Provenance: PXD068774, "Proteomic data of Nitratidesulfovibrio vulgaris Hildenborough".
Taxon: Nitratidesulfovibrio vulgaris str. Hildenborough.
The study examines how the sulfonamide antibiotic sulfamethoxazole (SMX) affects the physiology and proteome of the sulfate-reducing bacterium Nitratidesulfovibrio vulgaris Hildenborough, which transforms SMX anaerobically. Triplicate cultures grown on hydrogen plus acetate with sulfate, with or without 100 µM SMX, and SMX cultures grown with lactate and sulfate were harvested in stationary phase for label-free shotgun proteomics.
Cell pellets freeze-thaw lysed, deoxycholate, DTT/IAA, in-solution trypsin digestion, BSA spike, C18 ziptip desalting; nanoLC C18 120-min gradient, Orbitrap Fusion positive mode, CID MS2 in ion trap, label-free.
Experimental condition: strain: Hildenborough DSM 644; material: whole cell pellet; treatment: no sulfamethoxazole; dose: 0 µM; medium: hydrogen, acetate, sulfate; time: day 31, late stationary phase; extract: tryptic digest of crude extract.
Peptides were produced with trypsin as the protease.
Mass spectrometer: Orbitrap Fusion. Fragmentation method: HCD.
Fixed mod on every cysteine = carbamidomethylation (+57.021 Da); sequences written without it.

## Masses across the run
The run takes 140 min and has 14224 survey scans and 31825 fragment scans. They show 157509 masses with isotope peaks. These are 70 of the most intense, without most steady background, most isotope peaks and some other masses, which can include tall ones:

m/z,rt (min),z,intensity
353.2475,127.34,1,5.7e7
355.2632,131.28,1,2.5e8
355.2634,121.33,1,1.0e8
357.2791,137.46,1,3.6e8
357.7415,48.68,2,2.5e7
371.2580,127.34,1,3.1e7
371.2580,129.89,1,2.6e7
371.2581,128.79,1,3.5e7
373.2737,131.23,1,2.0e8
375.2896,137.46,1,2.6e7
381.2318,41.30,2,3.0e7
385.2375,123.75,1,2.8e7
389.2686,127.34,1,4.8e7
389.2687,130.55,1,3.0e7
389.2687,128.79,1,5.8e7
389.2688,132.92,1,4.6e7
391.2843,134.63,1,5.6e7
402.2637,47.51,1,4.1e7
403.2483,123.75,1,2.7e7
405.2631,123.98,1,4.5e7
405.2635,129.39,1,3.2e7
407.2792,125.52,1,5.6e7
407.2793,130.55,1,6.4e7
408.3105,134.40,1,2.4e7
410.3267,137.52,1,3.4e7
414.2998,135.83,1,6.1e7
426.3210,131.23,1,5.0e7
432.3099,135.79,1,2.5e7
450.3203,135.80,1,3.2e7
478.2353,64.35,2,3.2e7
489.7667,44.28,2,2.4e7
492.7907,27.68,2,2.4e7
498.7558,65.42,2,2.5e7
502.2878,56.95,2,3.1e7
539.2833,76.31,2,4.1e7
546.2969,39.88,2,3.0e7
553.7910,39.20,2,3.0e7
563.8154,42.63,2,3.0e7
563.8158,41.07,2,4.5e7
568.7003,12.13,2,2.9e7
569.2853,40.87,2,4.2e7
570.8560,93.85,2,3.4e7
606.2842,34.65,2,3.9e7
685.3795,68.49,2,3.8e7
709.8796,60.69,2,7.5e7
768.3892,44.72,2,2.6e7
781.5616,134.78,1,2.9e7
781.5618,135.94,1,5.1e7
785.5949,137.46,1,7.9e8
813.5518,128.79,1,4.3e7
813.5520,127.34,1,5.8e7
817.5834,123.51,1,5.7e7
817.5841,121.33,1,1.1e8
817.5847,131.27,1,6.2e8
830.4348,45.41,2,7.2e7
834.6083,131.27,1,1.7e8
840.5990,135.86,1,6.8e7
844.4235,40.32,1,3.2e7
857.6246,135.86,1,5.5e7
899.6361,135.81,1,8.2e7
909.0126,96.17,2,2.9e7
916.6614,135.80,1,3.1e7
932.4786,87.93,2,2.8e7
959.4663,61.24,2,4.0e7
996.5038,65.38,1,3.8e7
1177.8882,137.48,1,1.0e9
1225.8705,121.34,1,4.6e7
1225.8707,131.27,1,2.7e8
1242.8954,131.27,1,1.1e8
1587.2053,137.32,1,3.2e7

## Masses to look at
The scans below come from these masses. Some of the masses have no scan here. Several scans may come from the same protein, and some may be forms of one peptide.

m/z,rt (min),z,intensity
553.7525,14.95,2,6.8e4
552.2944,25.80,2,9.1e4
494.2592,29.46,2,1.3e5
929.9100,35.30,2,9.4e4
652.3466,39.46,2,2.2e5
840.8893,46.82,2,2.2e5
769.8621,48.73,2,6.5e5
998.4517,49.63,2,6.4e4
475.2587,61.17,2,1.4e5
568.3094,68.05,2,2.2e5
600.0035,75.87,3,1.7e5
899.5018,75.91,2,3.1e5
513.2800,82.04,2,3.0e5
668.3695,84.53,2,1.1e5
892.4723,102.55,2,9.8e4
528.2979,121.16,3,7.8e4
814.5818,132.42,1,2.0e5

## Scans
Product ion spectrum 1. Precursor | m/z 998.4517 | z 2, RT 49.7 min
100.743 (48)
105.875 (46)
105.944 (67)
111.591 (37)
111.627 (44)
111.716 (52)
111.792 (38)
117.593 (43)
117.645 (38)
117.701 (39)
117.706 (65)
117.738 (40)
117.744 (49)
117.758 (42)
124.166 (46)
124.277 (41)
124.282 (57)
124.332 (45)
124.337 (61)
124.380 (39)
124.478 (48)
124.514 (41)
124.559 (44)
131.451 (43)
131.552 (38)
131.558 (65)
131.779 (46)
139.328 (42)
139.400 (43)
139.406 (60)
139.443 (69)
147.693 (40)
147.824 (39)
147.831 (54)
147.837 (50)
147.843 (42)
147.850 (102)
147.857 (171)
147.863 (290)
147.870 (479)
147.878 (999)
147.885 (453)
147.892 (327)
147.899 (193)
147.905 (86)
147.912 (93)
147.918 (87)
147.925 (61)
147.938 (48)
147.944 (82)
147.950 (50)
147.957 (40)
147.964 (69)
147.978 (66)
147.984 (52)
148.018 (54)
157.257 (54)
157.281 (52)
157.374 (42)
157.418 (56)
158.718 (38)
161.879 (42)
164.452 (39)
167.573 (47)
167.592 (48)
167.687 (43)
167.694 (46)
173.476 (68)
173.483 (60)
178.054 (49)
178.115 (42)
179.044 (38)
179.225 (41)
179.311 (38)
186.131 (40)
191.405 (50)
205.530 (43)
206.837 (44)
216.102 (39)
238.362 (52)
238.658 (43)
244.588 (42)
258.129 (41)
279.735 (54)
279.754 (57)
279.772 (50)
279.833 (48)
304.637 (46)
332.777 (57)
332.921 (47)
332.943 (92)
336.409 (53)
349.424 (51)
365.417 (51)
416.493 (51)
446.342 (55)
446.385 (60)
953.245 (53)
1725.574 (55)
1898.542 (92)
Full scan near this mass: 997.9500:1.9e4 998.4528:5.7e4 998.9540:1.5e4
Annotation: none
Sequences that fit: no confident match

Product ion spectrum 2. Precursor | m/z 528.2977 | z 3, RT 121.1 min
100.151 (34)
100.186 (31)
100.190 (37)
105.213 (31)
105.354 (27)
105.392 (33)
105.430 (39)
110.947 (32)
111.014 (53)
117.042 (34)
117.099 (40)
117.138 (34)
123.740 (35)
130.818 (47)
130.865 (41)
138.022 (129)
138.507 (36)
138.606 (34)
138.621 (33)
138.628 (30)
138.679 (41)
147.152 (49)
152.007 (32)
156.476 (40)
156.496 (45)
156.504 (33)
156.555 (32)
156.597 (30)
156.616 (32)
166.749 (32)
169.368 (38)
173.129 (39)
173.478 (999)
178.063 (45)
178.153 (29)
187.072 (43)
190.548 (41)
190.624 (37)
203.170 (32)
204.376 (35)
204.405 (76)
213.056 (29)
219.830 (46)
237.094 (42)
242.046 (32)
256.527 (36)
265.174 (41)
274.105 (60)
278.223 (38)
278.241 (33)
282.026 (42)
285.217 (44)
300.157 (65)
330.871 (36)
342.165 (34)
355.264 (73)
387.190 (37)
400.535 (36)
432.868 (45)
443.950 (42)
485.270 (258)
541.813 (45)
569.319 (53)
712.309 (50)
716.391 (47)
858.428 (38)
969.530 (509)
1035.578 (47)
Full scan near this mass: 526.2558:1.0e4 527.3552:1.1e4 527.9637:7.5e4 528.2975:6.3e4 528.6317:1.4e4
Annotation: 569.319 [y5], 716.391 [y6 +F], 969.530 [y9 +PGV], 485.270 [y9(2+)], 541.813 [y10(2+) +L], 387.190 [b4], 173.129 [a2], 274.105 [SGE internal], 300.157 [GEL internal]
Sequences that fit:
1) ISGELLPGVFHVSAR via the M+1 peak (tentative, 50%)

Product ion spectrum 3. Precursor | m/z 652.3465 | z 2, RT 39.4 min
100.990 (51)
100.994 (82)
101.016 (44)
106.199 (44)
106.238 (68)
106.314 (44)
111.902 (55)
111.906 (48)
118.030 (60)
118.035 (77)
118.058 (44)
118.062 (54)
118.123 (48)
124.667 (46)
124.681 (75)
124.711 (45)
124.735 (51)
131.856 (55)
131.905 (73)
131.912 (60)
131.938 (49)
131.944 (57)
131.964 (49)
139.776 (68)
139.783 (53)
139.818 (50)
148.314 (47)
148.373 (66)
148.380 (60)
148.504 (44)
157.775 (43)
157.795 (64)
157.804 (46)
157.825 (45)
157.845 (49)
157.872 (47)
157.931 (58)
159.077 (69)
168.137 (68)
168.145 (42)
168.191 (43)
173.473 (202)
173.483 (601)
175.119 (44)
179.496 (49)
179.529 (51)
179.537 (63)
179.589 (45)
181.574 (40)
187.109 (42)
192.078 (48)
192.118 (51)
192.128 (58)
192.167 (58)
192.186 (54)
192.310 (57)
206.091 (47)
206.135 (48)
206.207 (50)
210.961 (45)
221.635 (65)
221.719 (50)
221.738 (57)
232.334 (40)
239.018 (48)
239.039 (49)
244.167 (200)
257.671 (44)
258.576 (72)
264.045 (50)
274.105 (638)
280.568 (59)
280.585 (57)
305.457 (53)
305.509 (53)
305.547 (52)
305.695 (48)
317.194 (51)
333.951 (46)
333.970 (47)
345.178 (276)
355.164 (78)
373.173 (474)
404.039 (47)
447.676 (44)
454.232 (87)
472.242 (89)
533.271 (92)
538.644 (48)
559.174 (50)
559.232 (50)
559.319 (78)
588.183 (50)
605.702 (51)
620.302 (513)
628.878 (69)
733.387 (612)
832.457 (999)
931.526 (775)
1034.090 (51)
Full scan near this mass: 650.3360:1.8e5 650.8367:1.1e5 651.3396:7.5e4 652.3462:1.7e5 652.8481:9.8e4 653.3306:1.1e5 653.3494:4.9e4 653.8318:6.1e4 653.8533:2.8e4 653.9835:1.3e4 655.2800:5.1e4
Annotation: 175.119 [y1 +R], 317.194 [y3 +AA], 533.271 [y5 +SE], 620.302 [y6 +S], 733.387 [y7 +L], 832.457 [y8 +V], 931.526 [y9 +V], 159.077 [b2 +SA], 274.105 [b3 +D], 373.173 [b4 +V], 472.242 [b5 +V], 355.164 [b4-18], 454.232 [b5-18], 345.178 [a4]
Sequences that fit:
1) SADVVVLSSEAAR (firm, 99%)

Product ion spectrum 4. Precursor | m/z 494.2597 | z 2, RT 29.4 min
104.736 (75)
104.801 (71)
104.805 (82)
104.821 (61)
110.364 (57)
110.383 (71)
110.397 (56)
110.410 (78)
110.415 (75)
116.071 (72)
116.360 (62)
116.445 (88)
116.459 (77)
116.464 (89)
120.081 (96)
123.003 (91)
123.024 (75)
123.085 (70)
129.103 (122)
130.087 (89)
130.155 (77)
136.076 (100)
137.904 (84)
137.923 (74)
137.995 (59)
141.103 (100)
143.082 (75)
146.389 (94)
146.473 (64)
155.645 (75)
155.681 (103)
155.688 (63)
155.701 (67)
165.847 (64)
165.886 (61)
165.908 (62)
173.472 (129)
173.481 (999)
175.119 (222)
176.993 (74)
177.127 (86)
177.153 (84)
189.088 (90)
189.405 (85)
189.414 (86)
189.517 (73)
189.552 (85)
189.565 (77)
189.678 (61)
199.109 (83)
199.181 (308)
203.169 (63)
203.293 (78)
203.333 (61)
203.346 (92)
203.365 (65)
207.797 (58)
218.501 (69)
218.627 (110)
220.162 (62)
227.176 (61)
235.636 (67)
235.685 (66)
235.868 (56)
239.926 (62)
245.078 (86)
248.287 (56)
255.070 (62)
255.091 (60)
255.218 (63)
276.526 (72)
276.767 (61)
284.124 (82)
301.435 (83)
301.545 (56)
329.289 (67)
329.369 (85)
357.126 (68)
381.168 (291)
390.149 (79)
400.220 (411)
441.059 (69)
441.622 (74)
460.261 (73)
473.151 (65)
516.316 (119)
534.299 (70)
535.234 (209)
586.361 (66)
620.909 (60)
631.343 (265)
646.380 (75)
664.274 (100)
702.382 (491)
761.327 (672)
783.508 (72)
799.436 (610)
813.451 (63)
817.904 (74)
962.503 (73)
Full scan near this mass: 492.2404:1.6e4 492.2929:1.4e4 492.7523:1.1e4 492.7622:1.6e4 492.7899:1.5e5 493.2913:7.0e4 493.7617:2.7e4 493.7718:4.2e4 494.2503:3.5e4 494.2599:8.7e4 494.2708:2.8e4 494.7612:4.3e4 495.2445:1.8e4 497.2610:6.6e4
Annotation: 175.119 [y1 +R], 516.316 [y4 +VLE], 631.343 [y5 +D], 702.382 [y6 +A], 799.436 [y7 +P], 400.220 [y7(2+)], 189.088 [b2 +ST]
Sequences that fit:
1) STPADVLER (firm, 99%)

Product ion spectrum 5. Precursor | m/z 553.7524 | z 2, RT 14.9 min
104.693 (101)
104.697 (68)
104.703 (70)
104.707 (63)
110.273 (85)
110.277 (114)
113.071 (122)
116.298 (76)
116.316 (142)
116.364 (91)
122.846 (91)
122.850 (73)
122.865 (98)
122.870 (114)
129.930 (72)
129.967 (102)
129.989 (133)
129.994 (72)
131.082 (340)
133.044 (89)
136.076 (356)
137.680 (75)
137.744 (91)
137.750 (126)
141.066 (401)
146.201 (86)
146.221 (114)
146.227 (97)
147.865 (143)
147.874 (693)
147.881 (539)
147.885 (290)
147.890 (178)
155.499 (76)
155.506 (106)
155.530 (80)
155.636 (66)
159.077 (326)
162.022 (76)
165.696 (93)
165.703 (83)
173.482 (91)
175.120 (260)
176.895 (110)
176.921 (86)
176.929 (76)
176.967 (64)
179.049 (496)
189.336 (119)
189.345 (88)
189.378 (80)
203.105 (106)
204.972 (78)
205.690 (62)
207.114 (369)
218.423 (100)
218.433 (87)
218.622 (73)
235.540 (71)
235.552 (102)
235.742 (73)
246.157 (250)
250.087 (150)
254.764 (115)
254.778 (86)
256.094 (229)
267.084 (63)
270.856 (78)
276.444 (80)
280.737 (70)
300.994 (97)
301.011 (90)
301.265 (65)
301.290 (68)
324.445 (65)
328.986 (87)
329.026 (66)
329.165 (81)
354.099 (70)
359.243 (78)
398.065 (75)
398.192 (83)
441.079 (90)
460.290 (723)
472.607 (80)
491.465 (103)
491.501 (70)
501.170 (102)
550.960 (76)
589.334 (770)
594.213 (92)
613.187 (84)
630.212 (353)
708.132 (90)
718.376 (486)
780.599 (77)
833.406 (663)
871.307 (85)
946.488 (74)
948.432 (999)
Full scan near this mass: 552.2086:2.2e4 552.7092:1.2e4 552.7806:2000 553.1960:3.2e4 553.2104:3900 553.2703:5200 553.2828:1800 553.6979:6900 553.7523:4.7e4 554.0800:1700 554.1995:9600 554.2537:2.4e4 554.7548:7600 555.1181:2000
Annotation: 175.120 [y1 +R], 246.157 [y2 +A], 359.243 [y3 +I], 460.290 [y4 +T], 589.334 [y5 +E], 718.376 [y6 +E], 833.406 [y7 +D], 948.432 [y8 +D], 159.077 [b2 +GT], 141.066 [b2-18], 256.094 [b3-18], 131.082 [a2]
Sequences that fit:
1) GTDDEETIAR (firm, 99%)

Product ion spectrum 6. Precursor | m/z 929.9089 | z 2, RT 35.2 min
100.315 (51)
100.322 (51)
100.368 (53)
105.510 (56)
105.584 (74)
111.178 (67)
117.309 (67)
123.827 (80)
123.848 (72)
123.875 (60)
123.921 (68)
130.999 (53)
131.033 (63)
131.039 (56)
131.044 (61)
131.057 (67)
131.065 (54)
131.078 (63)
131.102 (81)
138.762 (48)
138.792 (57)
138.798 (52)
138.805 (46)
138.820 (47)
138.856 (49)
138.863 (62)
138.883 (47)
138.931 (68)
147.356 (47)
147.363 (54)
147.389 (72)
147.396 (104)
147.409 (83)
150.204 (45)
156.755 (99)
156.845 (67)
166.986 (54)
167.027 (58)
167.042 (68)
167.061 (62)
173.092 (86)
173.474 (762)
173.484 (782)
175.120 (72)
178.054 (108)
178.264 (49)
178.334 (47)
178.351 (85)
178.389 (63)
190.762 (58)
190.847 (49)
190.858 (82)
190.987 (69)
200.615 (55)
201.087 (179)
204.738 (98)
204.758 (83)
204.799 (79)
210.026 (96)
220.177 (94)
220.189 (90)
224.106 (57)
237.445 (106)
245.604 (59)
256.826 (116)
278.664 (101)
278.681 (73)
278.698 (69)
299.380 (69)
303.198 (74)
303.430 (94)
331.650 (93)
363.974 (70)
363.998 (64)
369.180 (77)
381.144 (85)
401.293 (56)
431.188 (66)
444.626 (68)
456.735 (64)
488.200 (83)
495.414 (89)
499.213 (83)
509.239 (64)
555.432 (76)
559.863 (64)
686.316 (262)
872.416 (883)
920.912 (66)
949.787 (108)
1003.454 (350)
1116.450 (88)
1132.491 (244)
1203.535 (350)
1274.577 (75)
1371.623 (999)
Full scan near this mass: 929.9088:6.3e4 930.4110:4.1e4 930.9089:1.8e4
Annotation: 175.120 [y1 +R], 872.416 [y7], 1003.454 [y8 +M], 1132.491 [y9 +E], 1203.535 [y10 +A], 1274.577 [y11 +A], 1371.623 [y12 +P], 686.316 [y12(2+)], 201.087 [b2 +AE], 488.200 [b5 +EGT], 173.092 [a2], 920.912 [parent-18(2+)], 369.180 [PAAE internal]
Sequences that fit:
1) AEEGTPAAEMPEQVEDR (firm, 99%)

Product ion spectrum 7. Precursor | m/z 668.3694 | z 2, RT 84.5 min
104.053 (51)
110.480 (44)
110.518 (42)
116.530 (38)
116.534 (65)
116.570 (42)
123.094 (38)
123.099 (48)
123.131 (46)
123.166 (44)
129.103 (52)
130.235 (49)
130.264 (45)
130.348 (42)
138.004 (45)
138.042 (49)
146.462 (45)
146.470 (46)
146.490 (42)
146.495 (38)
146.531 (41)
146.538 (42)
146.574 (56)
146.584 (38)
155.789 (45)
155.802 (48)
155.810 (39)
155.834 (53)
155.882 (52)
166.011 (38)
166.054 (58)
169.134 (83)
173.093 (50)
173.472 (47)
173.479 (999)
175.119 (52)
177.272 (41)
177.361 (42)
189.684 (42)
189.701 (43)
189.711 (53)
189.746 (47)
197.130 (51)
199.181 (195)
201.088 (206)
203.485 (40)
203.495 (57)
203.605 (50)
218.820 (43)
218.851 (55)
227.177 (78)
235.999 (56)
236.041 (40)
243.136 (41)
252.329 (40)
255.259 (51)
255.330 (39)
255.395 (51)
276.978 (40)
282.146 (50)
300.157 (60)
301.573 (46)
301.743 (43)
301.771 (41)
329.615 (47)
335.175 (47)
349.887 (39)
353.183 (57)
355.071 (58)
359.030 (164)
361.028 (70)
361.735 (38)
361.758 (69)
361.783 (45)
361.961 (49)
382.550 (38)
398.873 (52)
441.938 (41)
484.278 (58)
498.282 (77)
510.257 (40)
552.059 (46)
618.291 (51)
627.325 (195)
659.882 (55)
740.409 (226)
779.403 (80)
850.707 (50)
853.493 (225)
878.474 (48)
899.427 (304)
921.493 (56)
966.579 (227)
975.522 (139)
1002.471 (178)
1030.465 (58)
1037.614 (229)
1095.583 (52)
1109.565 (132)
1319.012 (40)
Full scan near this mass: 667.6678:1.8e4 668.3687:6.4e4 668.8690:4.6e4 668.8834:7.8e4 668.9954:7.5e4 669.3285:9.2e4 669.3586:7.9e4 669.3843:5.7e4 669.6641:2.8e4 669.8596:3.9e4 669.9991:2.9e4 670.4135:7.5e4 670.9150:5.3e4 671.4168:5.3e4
Annotation: 921.493 [y8], 1109.565 [y10 +ST], 227.177 [b2 +LL], 129.103 [y1-18], 199.181 [a2]
Sequences that fit:
1) LLSTGPSYAWLK (tentative, 60%)
Probably mixed in: EAVALLLEHSVR (2+), giving 175.119 [y1], 201.088 [b2], 300.157 [b3], 484.278 [b5], 498.282 [y4], 627.325 [y5], 740.409 [y6], 853.493 [y7], 966.579 [y8], 1037.614 [y9]

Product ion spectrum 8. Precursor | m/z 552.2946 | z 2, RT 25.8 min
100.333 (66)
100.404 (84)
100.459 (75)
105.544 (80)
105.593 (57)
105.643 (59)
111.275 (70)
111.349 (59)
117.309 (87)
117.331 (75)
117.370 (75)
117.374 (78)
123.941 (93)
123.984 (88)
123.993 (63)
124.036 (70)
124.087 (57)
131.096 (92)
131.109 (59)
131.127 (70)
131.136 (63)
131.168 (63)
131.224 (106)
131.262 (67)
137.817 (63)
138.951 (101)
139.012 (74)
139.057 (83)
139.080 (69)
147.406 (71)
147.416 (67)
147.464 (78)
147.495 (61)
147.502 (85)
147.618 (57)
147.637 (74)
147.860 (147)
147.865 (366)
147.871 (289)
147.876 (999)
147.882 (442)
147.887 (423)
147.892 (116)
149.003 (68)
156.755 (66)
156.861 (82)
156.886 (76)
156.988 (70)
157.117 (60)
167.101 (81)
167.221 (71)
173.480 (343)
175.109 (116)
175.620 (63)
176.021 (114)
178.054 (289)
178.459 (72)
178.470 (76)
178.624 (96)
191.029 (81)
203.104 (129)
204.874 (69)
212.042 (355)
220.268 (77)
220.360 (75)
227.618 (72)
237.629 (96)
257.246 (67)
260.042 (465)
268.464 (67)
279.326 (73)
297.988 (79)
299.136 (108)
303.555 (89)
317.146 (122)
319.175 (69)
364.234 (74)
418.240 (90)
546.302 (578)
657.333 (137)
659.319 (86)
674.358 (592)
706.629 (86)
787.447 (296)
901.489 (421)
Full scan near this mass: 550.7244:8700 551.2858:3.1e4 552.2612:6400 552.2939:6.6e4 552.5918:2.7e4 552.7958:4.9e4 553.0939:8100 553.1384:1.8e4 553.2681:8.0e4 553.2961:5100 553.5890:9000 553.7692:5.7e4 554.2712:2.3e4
Annotation: 319.175 [y3 +SGR], 418.240 [y4 +V], 546.302 [y6 +GA], 674.358 [y7 +Q], 787.447 [y8 +L], 901.489 [y9 +N], 203.104 [b2 +TT], 317.146 [b3 +N], 657.333 [y7-17], 299.136 [b3-18], 175.109 [a2]
Sequences that fit:
1) TTNLQGAVSGR (firm, 99%)

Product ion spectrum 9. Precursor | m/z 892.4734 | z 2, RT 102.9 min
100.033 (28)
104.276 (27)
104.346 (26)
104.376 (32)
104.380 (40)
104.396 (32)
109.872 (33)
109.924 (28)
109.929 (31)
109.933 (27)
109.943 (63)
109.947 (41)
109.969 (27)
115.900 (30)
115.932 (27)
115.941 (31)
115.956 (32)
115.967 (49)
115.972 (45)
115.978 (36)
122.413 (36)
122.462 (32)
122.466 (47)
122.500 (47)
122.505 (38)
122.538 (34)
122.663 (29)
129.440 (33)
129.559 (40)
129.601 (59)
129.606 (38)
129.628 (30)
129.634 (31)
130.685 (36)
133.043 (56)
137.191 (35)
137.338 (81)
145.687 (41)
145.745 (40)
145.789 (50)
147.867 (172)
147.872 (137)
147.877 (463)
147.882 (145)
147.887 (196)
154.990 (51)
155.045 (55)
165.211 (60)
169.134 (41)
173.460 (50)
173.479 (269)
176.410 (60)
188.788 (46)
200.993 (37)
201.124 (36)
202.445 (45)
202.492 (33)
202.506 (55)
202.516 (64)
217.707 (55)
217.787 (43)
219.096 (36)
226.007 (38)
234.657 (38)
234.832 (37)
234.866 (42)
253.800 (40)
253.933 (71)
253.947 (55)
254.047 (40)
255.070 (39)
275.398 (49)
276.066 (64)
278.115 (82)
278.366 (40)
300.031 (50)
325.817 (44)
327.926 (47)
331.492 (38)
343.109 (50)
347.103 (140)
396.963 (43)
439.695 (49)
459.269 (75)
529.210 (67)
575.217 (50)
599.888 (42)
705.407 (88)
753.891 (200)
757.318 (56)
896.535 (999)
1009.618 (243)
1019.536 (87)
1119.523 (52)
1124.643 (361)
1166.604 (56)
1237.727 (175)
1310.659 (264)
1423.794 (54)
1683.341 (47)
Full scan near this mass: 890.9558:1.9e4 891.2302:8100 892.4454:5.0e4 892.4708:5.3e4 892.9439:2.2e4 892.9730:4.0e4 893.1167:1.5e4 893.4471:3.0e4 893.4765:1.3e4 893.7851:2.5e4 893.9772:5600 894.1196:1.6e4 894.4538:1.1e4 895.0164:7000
Annotation: 459.269 [y5], 896.535 [y9], 1009.618 [y10 +I], 1124.643 [y11 +D], 1237.727 [y12 +L], 1423.794 [y14 +DA], 201.124 [b2 +SI], 529.210 [b5-18], 757.318 [b7-18], 347.103 [CDA internal], 133.043 [immonium C(cam)]
Sequences that fit:
1) SICDALDIPVQLGGGIR (good, 90%)

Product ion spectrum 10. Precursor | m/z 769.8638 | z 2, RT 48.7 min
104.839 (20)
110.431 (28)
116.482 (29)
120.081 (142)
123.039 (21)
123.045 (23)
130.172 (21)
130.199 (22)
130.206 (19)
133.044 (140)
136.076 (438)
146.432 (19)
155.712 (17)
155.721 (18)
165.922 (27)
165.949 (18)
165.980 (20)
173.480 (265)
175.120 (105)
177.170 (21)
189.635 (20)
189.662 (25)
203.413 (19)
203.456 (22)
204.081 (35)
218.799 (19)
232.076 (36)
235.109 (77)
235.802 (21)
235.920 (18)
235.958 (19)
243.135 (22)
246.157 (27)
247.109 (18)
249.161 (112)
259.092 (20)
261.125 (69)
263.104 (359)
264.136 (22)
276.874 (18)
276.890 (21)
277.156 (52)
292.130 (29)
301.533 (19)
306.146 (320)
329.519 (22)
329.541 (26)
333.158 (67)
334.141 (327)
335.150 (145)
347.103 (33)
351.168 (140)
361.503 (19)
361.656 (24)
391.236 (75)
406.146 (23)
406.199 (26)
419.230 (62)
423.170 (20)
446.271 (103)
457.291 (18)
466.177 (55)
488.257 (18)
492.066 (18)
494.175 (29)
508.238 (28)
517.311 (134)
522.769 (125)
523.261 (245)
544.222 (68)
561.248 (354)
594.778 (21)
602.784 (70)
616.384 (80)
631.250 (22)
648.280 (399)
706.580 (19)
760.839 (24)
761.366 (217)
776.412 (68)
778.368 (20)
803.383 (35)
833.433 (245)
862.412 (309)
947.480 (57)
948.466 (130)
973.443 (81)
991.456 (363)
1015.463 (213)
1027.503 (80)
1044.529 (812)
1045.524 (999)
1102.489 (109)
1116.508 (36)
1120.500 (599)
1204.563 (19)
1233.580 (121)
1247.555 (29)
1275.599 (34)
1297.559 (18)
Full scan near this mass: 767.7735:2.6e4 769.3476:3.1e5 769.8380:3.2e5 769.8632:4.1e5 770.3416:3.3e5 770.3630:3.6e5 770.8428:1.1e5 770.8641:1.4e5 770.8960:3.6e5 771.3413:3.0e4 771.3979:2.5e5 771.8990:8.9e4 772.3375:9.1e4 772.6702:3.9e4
Annotation: 175.120 [y1 +R], 335.150 [y2 +C], 561.248 [y4 +PE], 648.280 [y5 +S], 761.366 [y6 +L], 862.412 [y7 +T], 991.456 [y8 +E], 1120.500 [y9 +E], 1233.580 [y10 +I], 306.146 [b3 +AAY], 419.230 [b4 +I], 778.368 [b7 +EET], 544.222 [y4-17], 631.250 [y5-17], 973.443 [y8-18], 1102.489 [y9-18], 391.236 [a4], 406.199 [YIE internal], 133.044 [immonium C(cam)], 136.076 [immonium Y]
Sequences that fit:
1) AAYIEETLSPECR (firm, 99%)

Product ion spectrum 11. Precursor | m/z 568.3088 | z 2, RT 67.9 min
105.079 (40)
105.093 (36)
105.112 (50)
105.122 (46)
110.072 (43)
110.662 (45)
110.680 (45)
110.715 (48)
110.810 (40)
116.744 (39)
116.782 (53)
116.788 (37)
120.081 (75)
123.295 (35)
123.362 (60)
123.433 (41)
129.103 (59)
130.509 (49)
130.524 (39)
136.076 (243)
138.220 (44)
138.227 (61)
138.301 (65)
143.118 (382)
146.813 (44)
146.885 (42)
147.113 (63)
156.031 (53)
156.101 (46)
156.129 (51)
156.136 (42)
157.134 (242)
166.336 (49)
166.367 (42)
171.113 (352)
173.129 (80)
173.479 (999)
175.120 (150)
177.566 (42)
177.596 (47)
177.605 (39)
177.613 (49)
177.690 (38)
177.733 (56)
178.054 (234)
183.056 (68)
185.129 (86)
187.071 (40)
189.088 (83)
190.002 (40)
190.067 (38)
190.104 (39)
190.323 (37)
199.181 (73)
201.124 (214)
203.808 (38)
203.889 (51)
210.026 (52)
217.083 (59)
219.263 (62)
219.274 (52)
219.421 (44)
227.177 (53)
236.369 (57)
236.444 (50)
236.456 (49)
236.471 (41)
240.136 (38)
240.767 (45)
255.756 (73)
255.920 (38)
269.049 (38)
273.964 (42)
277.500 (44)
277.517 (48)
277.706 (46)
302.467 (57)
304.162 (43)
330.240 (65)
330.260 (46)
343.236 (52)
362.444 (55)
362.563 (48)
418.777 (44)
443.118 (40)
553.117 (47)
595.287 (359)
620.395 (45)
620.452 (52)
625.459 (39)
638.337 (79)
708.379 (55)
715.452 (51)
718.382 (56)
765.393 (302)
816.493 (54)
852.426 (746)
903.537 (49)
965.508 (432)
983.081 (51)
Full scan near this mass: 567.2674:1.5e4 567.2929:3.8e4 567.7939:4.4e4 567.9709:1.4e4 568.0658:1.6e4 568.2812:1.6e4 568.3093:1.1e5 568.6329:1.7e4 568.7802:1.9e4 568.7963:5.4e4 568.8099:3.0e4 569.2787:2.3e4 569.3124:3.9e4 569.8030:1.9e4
Annotation: 175.120 [y1 +R], 304.162 [y2 +E], 595.287 [y5 +GFS], 708.379 [y6 +L], 765.393 [y7 +G], 852.426 [y8 +S], 965.508 [y9 +L], 171.113 [b2 +AV], 143.118 [a2], 120.081 [immonium F]
Sequences that fit:
1) AVLSGLGFSER (firm, 99%)

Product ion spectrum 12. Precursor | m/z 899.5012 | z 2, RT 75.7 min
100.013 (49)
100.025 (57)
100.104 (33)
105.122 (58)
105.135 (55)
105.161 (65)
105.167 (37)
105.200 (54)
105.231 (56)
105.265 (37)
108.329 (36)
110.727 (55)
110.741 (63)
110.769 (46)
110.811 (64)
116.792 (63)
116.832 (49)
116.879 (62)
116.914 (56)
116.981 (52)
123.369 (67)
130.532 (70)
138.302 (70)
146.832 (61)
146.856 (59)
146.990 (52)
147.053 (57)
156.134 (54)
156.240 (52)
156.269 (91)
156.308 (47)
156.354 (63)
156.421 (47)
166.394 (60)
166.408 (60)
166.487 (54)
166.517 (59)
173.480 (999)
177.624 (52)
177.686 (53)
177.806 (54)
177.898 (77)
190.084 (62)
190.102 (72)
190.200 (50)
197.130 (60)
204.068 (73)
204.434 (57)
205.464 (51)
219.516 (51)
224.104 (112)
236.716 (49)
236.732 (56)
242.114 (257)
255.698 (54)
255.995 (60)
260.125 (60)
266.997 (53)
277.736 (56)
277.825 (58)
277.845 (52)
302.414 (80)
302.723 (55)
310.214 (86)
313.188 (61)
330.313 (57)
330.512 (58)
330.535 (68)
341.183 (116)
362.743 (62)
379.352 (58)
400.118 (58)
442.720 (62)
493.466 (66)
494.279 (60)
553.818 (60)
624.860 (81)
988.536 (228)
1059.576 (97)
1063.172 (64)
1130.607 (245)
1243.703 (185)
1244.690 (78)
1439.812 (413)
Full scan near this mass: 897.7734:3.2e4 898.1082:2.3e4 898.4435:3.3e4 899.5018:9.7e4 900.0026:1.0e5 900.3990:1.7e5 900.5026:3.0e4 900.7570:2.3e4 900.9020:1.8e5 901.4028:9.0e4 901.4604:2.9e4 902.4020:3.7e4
Annotation: 988.536 [y10], 1059.576 [y11 +A], 1130.607 [y12 +A], 1243.703 [y13 +I], 1439.812 [y15 +PV], 260.125 [b3 +AST], 242.114 [b3-18], 341.183 [b4-18], 310.214 [PVI internal], 313.188 [IAAG internal]
Sequences that fit:
1) ASTVPVIAAGGVATLEDVK (good, 90%)

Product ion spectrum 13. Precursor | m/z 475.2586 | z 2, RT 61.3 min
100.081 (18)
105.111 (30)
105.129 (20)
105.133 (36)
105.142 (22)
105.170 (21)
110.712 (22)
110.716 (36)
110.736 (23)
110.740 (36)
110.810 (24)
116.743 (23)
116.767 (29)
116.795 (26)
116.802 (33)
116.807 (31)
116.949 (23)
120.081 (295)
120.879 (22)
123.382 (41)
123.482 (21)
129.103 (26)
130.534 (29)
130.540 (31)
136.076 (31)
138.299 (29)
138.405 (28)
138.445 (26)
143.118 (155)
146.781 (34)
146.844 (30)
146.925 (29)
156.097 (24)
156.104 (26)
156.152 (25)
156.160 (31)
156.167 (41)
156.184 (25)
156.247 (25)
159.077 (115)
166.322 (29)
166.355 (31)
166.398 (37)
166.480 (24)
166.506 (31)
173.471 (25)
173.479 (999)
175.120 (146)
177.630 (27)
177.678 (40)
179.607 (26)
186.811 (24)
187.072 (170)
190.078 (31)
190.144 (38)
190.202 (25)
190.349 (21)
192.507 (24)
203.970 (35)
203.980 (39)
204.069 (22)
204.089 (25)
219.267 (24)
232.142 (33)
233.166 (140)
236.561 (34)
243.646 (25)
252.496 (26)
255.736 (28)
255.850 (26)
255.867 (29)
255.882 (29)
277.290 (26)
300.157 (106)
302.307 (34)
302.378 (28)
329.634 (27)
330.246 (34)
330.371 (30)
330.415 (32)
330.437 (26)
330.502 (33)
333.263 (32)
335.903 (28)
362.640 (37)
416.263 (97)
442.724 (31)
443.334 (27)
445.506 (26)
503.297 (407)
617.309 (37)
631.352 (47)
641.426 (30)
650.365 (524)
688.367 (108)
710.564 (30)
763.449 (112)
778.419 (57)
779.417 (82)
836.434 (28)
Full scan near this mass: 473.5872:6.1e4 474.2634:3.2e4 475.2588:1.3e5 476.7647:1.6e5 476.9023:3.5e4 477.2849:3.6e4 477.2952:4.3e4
Annotation: 175.120 [y1 +R], 232.142 [y2 +G], 416.263 [y4 +AI], 503.297 [y5 +S], 650.365 [y6 +F], 763.449 [y7 +L], 187.072 [b2 +DA], 300.157 [b3 +L], 159.077 [a2], 120.081 [immonium F]
Sequences that fit:
1) DALFSAIGR (firm, 99%)

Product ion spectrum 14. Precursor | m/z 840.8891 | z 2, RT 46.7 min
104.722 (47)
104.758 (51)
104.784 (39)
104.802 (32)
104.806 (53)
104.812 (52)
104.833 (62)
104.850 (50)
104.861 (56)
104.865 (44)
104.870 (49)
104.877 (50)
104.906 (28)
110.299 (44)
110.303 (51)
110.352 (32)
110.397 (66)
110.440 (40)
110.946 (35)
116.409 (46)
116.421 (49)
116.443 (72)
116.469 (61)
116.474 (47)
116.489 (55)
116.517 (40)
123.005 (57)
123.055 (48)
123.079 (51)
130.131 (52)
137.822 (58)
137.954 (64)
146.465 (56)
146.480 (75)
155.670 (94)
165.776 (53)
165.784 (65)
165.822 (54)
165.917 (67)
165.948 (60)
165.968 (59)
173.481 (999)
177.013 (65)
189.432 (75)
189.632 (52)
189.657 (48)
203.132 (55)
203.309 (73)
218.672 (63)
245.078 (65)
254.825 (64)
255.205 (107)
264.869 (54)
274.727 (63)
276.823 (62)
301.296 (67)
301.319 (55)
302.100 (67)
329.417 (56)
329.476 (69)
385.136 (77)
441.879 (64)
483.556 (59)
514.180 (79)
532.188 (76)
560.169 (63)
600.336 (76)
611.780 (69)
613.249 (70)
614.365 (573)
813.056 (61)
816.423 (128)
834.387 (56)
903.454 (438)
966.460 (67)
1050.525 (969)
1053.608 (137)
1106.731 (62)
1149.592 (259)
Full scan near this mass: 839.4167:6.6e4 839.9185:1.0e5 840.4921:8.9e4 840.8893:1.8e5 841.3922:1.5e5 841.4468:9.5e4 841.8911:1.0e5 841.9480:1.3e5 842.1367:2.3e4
Annotation: 614.365 [y6], 816.423 [y8 +SD], 903.454 [y9 +S], 1050.525 [y10 +F], 1149.592 [y11 +V], 302.100 [b3 +ADD], 532.188 [b5 +ET], 514.180 [b5-18], 613.249 [b6-18]
Sequences that fit:
1) ADDETVFSSDPVATAR (good, 90%)

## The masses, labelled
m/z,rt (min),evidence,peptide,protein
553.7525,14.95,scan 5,GTDDEETIAR,gmk
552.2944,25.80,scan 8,TTNLQGAVSGR,hisA
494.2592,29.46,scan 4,STPADVLER,rimO
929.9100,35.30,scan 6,AEEGTPAAEMPEQVEDR,rimO
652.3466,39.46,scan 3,SADVVVLSSEAAR,"Glycosyl transferase, group 1 family protein (Q726W1)"
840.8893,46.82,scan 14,ADDETVFSSDPVATAR,hisA
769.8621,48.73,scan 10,AAYIEETLSPECR,gmk
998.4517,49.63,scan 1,unknown,-
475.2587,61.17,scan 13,DALFSAIGR,"Glycosyl transferase, group 1 family protein (Q726W1)"
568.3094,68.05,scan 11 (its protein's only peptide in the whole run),AVLSGLGFSER,"ABC transporter, ATP-binding protein (Q726Q4) (rests on one peptide)"
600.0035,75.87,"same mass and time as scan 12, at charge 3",ASTVPVIAAGGVATLEDVK,hisA
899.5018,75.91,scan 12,ASTVPVIAAGGVATLEDVK,hisA
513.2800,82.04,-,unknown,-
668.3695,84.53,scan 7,LLSTGPSYAWLK (uncertain),"rimO, if the peptide is right"
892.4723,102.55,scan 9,SICDALDIPVQLGGGIR,hisA
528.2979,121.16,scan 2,ISGELLPGVFHVSAR via the M+1 peak (only a guess),"poR, if the peptide is right"
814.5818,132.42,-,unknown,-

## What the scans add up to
- Scans 3 and 13: 2 peptides of Glycosyl transferase, group 1 family protein (DVU_2995, Q726W1). These scans cover residues 133-154 of its 387 residues.
- Scans 4 and 6: 2 peptides of Ribosomal protein uS12 methylthiotransferase RimO (rimO, Q726F7). These scans cover residues 163-171 and 326-342 of its 430 residues. Scan 7 may belong here too.
- Scans 5 and 10: 2 peptides of Guanylate kinase (gmk, Q72DM9). These scans cover residues 140-149 and 182-194 of its 207 residues.
- Scans 8, 9, 12 and 14: 4 peptides of 1-(5-phosphoribosyl)-5-[(5-phosphoribosylamino)methylideneamino] imidazole-4-carboxamide isomerase (hisA, P62353). These scans cover residues 22-37, 68-84, 188-206 and 214-224 of its 249 residues.